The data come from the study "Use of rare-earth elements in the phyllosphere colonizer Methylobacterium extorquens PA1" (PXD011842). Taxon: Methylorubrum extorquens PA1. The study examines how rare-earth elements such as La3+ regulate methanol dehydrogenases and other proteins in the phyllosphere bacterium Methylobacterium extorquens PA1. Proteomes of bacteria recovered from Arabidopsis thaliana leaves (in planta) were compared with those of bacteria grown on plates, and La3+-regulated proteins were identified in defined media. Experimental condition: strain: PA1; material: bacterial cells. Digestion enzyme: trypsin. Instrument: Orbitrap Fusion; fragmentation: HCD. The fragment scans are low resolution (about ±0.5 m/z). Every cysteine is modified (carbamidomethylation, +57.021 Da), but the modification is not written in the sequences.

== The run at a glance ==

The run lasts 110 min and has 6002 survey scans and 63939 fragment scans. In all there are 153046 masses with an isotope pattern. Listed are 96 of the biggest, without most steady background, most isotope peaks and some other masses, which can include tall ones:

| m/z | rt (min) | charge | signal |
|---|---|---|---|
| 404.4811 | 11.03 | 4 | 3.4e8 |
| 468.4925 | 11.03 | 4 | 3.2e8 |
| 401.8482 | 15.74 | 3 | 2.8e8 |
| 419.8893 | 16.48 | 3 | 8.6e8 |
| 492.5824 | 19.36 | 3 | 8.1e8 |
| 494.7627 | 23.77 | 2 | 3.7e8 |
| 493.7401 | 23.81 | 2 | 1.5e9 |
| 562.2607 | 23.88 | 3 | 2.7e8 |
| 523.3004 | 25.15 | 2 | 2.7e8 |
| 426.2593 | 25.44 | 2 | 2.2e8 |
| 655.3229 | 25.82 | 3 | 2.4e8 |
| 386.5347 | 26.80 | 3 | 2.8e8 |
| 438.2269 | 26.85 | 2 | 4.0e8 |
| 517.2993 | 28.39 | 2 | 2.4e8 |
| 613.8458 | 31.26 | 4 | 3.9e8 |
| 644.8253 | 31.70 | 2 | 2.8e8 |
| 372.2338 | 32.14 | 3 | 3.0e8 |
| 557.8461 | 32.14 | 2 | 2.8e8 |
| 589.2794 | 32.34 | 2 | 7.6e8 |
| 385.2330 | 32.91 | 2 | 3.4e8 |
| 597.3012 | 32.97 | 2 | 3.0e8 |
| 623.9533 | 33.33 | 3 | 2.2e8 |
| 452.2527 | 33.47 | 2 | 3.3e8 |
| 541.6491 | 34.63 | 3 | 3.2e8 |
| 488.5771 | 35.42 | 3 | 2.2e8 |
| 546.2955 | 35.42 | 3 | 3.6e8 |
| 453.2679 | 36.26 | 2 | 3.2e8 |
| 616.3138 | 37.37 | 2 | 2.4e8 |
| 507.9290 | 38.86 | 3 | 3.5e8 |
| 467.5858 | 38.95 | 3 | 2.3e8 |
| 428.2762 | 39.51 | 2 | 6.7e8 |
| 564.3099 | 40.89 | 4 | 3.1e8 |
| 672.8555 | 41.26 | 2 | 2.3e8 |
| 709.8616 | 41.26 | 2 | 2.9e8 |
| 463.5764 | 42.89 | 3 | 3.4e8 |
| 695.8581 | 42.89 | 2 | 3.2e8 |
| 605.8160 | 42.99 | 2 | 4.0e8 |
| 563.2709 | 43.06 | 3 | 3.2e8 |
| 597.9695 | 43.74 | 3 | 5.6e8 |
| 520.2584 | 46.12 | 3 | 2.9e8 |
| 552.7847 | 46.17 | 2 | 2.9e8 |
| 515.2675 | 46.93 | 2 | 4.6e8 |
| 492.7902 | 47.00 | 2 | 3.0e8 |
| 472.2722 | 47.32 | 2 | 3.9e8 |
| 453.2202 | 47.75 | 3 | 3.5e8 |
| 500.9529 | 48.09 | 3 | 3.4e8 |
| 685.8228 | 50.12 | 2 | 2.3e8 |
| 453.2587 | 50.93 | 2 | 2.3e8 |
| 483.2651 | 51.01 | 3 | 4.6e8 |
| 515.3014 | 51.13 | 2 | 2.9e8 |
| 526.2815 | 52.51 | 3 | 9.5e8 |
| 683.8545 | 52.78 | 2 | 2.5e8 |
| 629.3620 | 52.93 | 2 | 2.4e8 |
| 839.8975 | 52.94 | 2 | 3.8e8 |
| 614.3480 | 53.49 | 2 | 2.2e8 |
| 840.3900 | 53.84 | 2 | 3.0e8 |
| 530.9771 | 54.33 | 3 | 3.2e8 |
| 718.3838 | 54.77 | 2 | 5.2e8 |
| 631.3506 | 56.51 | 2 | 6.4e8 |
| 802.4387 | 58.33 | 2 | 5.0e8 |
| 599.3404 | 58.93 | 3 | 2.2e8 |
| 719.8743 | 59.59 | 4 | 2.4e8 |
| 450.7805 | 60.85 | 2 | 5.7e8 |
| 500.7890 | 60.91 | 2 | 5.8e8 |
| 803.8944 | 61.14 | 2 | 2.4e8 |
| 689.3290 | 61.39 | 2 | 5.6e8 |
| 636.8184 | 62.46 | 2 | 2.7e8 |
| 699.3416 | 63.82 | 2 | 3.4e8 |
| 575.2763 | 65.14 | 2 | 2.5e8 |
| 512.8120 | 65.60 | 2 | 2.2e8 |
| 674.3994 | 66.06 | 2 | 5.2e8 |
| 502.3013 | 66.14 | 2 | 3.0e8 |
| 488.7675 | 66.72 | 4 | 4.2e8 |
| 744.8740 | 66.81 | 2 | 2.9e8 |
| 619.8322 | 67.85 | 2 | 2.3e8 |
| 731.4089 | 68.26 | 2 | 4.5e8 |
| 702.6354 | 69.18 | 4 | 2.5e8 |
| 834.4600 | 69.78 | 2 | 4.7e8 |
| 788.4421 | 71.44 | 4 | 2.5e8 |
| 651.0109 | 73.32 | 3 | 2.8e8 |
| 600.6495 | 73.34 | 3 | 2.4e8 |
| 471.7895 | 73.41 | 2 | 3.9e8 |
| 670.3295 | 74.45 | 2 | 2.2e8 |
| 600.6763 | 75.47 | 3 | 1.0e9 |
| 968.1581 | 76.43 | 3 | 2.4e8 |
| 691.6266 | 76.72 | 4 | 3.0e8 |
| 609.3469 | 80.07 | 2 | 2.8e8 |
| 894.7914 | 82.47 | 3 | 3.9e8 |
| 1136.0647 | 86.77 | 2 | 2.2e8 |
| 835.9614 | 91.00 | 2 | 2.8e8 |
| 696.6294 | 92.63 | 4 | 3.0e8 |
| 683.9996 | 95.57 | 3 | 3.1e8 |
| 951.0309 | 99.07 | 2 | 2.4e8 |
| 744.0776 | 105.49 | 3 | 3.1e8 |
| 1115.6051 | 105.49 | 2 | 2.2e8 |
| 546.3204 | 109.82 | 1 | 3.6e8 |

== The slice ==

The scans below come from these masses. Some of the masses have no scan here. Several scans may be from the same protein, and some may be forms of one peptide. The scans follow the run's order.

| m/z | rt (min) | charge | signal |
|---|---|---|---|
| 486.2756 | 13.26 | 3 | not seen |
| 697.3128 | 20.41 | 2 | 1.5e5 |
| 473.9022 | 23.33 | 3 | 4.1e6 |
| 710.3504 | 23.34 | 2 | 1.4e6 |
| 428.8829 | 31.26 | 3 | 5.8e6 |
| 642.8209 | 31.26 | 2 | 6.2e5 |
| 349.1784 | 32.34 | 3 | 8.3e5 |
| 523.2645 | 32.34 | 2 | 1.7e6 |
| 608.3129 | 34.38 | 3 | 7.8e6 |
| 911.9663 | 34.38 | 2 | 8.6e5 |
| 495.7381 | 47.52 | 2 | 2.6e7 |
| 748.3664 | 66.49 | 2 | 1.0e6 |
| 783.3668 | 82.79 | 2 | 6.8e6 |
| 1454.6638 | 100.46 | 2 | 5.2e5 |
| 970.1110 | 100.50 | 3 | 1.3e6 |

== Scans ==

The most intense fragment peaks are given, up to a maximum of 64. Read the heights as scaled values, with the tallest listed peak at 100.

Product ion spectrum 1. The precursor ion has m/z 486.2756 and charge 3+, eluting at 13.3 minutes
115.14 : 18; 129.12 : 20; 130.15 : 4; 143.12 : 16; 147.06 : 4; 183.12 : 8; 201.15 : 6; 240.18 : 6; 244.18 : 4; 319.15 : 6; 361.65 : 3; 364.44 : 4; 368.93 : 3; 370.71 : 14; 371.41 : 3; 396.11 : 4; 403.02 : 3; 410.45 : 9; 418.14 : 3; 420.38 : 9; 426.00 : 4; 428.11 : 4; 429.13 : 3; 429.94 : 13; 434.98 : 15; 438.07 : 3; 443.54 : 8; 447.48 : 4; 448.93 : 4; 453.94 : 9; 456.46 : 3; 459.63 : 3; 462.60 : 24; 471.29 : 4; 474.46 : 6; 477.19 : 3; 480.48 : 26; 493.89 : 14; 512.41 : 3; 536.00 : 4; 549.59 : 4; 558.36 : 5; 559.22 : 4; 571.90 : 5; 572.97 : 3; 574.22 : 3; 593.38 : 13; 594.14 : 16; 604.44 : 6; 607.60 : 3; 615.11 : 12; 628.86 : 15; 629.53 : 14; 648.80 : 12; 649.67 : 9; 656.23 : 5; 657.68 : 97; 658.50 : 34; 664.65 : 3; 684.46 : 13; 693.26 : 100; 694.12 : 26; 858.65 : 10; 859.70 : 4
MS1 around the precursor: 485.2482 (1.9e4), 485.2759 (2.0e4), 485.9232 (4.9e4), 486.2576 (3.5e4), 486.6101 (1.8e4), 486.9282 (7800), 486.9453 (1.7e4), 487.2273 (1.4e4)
Suggested sequence: unidentified

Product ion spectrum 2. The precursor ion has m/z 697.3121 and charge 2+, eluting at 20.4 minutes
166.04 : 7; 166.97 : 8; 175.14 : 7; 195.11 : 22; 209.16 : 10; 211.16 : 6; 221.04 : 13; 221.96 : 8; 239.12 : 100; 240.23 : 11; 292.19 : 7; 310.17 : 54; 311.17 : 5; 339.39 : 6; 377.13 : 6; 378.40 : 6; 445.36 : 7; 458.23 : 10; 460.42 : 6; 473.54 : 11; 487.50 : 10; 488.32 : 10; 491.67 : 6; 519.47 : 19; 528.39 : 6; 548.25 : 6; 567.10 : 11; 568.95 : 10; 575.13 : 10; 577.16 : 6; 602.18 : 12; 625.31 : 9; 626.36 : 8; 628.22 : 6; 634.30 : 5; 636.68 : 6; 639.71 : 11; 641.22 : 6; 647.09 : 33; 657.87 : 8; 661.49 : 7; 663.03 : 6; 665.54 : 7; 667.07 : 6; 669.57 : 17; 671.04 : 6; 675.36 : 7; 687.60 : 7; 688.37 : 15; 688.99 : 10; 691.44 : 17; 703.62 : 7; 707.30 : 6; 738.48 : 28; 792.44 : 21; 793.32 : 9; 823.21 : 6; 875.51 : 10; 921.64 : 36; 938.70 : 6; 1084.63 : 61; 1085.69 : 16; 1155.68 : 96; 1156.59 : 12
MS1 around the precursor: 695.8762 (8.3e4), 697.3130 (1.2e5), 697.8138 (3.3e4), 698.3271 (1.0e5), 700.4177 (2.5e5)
Suggested sequence: THAYETGDAAAMR, probability 0.99
Assigned peaks:
175.14: y1
377.13: y3
519.47: y5
634.30: y6
691.44: y7
792.44: y8
921.64: y9
1084.63: y10
1155.68: y11
647.09: y12^2
239.12: b2
310.17: b3
473.54: b4
602.18: b5
703.62: b6
875.51: b8
221.04: b2-18
292.19: b3-18
211.16: a2
445.36: a4
675.36: a6
688.37: precursor-18^2
793.32: y8+i
1085.69: y10+i
1156.59: y11+i

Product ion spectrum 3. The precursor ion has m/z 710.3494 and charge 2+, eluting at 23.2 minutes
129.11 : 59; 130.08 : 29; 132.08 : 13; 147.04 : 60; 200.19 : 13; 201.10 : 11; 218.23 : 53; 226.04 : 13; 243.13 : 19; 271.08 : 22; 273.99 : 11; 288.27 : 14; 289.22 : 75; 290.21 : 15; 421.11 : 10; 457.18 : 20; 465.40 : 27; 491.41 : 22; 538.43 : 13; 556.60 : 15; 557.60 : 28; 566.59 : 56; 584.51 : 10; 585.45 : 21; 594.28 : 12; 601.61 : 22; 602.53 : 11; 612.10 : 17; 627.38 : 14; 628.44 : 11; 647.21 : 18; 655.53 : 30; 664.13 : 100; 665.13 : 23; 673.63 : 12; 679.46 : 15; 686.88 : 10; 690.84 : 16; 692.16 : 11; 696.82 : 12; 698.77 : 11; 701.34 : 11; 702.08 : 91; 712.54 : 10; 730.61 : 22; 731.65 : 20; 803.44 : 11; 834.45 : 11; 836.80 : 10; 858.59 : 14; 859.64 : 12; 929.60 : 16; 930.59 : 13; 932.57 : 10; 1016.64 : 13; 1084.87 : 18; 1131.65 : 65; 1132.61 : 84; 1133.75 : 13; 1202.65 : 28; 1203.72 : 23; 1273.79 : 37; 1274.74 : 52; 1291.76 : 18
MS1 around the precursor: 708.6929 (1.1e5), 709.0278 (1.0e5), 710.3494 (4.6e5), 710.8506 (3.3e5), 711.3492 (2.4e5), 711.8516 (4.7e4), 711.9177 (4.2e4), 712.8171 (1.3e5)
Suggested sequence: MRAEIEQASDAAK, probability 0.99
Assigned peaks:
147.04: y1
218.23: y2
289.22: y3
491.41: y5
932.57: y9
1132.61: y11
288.27: b2
601.61: b5
730.61: b6
858.59: b7
929.60: b8
1016.64: b9
1131.65: b10
566.59: b10^2
1202.65: b11
1273.79: b12
129.11: y1-18
200.19: y2-18
584.51: b5-17
712.54: b6-18
701.34: precursor-18^2
602.53: b5+i
1133.75: y11+i
1203.72: b11+i

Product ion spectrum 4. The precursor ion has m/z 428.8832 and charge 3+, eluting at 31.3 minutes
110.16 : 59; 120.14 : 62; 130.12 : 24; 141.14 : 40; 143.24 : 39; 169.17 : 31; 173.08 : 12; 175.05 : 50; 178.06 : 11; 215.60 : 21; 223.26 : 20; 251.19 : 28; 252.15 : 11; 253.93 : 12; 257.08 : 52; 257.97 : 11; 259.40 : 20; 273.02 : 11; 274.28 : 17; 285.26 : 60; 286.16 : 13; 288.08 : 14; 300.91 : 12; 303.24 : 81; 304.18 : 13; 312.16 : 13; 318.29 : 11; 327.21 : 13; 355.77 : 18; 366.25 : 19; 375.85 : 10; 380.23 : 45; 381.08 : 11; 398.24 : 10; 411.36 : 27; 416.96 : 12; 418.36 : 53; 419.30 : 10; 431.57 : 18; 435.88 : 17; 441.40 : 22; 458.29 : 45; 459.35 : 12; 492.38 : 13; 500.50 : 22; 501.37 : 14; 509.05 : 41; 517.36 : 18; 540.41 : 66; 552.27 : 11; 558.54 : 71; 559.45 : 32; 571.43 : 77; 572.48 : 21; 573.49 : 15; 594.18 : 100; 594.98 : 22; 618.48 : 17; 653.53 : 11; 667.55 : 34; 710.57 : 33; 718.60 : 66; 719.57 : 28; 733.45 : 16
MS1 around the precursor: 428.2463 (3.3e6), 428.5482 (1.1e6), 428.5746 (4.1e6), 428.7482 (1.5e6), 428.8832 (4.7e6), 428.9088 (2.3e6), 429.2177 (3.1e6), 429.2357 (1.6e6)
Suggested sequence: HLDWDTVDKR, probability 0.99
Assigned peaks:
175.05: y1
303.24: y2
418.36: y3
517.36: y4
259.40: y4^2
618.48: y5
733.45: y6
251.19: b2
366.25: b3
552.27: b4
285.26: y2-18
375.85: b6-18^2
223.26: a2
110.16: imm(H)
419.30: y3+i

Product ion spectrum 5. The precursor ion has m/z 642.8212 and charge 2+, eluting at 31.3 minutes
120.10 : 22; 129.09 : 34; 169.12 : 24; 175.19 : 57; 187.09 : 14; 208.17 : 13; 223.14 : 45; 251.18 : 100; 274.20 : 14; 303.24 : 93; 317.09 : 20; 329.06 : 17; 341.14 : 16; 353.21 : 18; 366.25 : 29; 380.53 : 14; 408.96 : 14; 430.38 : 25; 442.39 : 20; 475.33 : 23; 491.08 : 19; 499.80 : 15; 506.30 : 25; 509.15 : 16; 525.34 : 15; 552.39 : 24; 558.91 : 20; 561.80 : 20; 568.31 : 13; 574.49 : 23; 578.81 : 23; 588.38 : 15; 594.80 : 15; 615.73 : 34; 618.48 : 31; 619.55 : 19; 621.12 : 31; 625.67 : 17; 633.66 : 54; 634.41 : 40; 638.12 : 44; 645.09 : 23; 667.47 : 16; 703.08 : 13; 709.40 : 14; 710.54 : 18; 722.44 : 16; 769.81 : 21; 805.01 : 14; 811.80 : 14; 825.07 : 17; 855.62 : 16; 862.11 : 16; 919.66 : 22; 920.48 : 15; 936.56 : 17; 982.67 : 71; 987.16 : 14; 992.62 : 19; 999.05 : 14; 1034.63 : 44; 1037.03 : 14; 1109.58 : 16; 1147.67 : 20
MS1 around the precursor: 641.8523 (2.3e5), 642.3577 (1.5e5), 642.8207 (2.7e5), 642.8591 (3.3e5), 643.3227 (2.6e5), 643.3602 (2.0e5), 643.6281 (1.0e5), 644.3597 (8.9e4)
Same neutral mass as scan 4, in a different charge state and at about the same time. Shared peaks include that scan's b2, b3, b4, y1, y2 and y5.
Suggested sequence: HLDWDTVDKR, probability 0.99
Assigned peaks:
175.19: y1
303.24: y2
618.48: y5
919.66: y7
1034.63: y8
1147.67: y9
574.49: y9^2
251.18: b2
366.25: b3
552.39: b4
667.47: b5
982.67: b8
223.14: a2
633.66: precursor-18^2
920.48: y7+i

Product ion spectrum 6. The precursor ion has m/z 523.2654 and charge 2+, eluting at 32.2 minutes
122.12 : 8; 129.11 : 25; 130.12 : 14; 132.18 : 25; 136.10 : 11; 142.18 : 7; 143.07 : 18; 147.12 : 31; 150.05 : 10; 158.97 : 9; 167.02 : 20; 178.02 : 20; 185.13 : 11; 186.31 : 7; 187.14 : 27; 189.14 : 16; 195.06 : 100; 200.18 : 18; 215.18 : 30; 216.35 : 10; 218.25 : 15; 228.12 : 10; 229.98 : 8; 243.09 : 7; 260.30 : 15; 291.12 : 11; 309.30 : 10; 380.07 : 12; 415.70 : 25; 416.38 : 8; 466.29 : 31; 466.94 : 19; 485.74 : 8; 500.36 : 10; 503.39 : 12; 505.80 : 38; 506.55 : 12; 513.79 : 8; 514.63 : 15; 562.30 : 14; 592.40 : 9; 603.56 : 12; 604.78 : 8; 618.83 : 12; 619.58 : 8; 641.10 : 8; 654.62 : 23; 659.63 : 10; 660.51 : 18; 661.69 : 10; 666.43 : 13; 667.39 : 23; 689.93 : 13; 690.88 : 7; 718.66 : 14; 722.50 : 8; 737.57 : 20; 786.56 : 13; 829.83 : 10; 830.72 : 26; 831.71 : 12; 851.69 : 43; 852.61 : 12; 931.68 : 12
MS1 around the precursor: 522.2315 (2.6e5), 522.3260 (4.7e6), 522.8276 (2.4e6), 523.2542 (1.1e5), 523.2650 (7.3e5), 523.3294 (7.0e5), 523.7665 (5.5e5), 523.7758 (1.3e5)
Suggested sequence: GHNAYGWLK, probability 0.99
Assigned peaks:
147.12: y1
260.30: y2
503.39: y4
666.43: y5
737.57: y6
851.69: y7
195.06: b2
309.30: b3
380.07: b4
786.56: b7
129.11: y1-18
291.12: b3-18
514.63: precursor-18^2
136.10: imm(Y)
852.61: y7+i

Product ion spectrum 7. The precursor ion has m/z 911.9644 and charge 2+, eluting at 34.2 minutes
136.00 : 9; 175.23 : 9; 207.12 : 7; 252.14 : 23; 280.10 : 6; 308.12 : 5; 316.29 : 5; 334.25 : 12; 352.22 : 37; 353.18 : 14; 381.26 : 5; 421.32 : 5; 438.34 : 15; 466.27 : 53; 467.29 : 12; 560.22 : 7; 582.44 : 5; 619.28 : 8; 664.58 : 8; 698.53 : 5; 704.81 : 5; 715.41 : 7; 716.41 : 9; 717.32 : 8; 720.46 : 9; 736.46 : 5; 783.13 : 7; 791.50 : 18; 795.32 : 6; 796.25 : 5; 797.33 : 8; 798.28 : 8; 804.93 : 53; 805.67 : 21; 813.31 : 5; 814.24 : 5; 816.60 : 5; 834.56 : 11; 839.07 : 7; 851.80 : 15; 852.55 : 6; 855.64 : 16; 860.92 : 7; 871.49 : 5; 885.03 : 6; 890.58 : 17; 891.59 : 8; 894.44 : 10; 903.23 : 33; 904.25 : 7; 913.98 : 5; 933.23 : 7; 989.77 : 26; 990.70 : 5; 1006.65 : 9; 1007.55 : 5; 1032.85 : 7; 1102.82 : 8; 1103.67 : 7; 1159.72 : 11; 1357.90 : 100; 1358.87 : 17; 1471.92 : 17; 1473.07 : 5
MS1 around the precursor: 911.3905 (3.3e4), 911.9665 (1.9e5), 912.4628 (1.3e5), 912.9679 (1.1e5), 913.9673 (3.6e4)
Suggested sequence: ITHNPTGIVVACQQER, probability 0.99
Assigned peaks:
175.23: y1
720.46: y5
791.50: y6
890.58: y7
989.77: y8
1102.82: y9
1159.72: y10
1357.90: y12
1471.92: y13
736.46: y13^2
804.93: y14^2
855.64: y15^2
352.22: b3
466.27: b4
664.58: b6
834.56: b8
1032.85: b10
334.25: b3-18
816.60: b8-18
438.34: a4
903.23: precursor-18^2
467.29: b4+i
891.59: y7+i
990.70: y8+i
1358.87: y12+i
1473.07: y13+i

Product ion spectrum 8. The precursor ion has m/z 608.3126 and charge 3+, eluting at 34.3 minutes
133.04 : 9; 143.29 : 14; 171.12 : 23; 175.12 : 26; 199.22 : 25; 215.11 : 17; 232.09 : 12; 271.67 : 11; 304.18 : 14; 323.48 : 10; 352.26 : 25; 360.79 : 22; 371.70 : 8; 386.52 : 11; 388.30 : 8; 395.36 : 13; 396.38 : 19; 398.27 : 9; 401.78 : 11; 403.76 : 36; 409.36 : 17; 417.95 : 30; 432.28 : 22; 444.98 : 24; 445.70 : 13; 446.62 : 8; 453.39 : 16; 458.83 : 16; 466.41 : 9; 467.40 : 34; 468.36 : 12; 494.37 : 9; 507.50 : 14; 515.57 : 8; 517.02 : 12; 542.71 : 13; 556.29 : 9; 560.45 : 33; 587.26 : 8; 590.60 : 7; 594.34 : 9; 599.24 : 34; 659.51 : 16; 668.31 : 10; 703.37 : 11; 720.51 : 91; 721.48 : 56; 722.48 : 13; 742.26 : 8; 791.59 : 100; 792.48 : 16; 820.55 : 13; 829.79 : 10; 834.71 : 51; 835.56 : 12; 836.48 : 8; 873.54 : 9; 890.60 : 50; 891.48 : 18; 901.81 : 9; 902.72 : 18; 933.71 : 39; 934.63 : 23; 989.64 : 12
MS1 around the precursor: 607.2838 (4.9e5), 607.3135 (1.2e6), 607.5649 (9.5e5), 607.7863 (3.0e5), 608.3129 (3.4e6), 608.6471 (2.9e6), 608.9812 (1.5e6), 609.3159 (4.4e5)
The same neutral mass as scan 7, in a different charge state and at about the same time. Recurring here: that scan's b3, b4, b8, y1, y5, y6, y7 and y8.
Suggested sequence: ITHNPTGIVVACQQER, probability 0.99
Assigned peaks:
175.12: y1
304.18: y2
432.28: y3
560.45: y4
720.51: y5
791.59: y6
396.38: y6^2
890.60: y7
989.64: y8
215.11: b2
352.26: b3
466.41: b4
834.71: b8
417.95: b8^2
933.71: b9
467.40: b9^2
517.02: b10^2
873.54: y7-17
703.37: y5-17 or b7-18
792.48: y6+i
835.56: b8+i
891.48: y7+i
934.63: b9+i

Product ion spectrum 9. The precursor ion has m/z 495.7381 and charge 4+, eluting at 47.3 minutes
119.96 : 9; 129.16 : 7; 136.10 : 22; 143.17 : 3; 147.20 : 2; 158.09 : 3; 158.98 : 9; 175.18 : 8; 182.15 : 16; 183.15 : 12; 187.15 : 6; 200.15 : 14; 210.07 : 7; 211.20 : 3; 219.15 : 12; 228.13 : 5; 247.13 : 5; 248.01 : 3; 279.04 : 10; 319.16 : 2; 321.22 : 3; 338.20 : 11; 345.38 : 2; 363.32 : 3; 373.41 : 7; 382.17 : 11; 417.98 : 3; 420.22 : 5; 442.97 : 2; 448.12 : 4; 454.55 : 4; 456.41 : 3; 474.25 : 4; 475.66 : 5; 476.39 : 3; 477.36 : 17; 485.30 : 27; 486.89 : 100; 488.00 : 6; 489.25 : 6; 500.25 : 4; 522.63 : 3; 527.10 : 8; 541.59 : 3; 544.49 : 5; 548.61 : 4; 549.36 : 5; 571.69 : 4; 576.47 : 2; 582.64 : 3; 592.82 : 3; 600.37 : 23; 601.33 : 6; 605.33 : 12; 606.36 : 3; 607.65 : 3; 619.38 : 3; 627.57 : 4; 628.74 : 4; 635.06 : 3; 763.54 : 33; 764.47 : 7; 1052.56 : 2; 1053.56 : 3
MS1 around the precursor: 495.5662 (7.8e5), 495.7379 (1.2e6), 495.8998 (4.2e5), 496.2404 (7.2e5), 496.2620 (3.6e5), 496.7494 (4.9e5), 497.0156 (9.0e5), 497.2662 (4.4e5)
Suggested sequence: ARGRAAAGTADVPGSGEGDGHA, probability 0.45
Assigned peaks:
228.13: b2
382.17: y4-17
200.15: a2 or y4^2

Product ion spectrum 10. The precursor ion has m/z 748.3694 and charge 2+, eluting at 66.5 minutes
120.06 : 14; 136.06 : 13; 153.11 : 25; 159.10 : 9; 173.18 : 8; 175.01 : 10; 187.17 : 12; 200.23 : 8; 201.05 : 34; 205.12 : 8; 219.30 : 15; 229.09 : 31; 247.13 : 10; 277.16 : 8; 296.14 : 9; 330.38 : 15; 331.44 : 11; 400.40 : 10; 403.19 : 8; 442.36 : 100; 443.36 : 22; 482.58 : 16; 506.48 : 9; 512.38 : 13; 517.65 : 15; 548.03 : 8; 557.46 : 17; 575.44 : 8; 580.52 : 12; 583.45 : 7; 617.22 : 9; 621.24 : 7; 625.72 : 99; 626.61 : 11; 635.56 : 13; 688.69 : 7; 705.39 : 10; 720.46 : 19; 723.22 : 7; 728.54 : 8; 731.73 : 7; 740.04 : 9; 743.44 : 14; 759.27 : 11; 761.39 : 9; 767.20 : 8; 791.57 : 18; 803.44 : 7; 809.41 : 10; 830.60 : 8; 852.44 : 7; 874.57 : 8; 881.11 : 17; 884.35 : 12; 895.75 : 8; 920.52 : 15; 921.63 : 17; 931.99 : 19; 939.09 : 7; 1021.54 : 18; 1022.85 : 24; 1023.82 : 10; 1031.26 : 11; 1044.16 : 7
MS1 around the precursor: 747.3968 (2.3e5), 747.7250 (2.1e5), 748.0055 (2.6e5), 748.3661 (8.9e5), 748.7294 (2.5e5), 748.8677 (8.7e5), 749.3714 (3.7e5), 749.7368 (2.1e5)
Suggested sequence: FVPMTEAYDPGLR, probability 0.99
Assigned peaks:
442.36: y4
557.46: y5
720.46: y6
791.57: y7
920.52: y8
1021.54: y9
625.72: y11^2
247.13: b2
705.39: b6
229.09: b2-18
219.30: a2
136.06: imm(Y)
443.36: y4+i

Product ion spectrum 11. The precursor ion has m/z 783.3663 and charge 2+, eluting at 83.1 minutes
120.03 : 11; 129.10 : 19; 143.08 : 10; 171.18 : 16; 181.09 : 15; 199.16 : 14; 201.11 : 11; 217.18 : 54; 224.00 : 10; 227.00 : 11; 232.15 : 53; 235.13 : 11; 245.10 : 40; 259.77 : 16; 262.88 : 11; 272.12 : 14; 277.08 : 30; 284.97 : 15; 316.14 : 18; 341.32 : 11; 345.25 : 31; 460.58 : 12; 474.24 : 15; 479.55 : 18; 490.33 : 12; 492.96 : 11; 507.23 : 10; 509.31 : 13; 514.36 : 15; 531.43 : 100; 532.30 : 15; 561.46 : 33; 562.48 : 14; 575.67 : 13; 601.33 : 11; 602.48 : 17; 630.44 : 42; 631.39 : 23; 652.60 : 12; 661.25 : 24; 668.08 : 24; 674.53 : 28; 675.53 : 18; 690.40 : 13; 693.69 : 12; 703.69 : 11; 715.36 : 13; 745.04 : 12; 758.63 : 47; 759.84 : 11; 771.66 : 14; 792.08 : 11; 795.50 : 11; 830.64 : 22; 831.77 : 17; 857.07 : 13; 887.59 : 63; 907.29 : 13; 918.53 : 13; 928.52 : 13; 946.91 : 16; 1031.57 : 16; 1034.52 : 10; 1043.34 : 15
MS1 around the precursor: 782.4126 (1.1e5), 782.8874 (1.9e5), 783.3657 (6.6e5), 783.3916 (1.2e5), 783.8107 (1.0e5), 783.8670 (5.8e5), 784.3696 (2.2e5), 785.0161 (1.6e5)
Suggested sequence: ESAEDFEQVWLGR, probability 0.99
Assigned peaks:
232.15: y2
345.25: y3
531.43: y4
630.44: y5
758.63: y6
887.59: y7
1034.52: y8
217.18: b2
532.30: b5
199.16: b2-18
661.25: b6-18
918.53: b8-18
514.36: y4-17 or b5-18
120.03: imm(F)
631.39: y5+i

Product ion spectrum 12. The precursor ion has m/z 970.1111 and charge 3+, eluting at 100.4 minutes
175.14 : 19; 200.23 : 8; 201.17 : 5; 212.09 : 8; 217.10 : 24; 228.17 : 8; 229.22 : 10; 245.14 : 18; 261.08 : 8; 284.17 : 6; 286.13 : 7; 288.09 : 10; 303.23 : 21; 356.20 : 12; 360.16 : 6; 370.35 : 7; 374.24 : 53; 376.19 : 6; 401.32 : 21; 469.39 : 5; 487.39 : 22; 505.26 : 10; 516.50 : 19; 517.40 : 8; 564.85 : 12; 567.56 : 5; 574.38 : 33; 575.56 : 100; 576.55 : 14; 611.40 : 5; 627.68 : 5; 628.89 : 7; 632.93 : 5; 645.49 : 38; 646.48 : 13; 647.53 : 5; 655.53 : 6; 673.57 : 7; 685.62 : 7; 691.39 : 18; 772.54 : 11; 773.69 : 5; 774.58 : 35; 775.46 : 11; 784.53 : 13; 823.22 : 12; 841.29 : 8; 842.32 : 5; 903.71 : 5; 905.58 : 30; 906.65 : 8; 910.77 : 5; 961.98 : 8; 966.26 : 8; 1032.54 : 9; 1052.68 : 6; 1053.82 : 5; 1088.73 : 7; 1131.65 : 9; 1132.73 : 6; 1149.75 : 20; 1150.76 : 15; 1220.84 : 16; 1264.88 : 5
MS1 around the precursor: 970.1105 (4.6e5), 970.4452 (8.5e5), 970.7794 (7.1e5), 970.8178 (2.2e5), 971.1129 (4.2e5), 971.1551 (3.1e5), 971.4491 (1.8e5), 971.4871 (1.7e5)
Suggested sequence: TGTQSTDPDEVLDGDLDPFMEASLAQR, probability 0.99
Assigned peaks:
175.14: y1
303.23: y2
374.24: y3
487.39: y4
574.38: y5
645.49: y6
774.58: y7
905.58: y8
1052.68: y9
1149.75: y10
575.56: y10^2
632.93: y11^2
691.39: b7
1032.54: b10
823.22: b16^2
469.39: y4-18
370.35: b4-18
1131.65: b11 or y10-18
646.48: y6+i
906.65: y8+i
1053.82: y9+i
1150.76: y10+i

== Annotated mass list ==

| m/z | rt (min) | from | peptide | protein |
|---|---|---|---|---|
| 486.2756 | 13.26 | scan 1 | unassigned | - |
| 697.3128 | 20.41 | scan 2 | THAYETGDAAAMR | xapA |
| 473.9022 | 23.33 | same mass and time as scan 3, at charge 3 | MRAEIEQASDAAK | prfB |
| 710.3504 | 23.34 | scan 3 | MRAEIEQASDAAK | prfB |
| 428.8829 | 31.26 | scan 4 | HLDWDTVDKR | prfB |
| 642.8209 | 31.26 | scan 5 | HLDWDTVDKR | prfB |
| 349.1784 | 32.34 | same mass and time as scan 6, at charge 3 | GHNAYGWLK | prfB |
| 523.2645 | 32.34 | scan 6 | GHNAYGWLK | prfB |
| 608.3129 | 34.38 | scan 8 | ITHNPTGIVVACQQER | prfB |
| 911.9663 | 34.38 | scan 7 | ITHNPTGIVVACQQER | prfB |
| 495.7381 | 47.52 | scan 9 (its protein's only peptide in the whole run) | ARGRAAAGTADVPGSGEGDGHA (only a guess) | Uncharacterized protein (A0A1S1P340), if the peptide is right (rests on one peptide) |
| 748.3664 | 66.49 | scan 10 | FVPMTEAYDPGLR | xapA |
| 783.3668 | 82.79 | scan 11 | ESAEDFEQVWLGR | Antibiotic biosynthesis monooxygenase (A0A1S1P6U2) |
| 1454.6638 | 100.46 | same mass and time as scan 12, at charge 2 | TGTQSTDPDEVLDGDLDPFMEASLAQR | prfB |
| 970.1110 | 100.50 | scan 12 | TGTQSTDPDEVLDGDLDPFMEASLAQR | prfB |

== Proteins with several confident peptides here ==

- Scans 2 and 10: 2 peptides of Purine nucleoside phosphorylase (xapA, A0A2N9APW9, Methylorubrum extorquens). These scans cover residues 80-92 and 148-160 of its 270 residues.
- Scans 3, 4, 5, 6, 7, 8 and 12: 5 peptides of Peptide chain release factor 2 (prfB, A0AAX3W9U9, Methylorubrum extorquens). These scans cover residues 1-13, 22-31, 183-191, 261-276 and 337-363 of its 375 residues.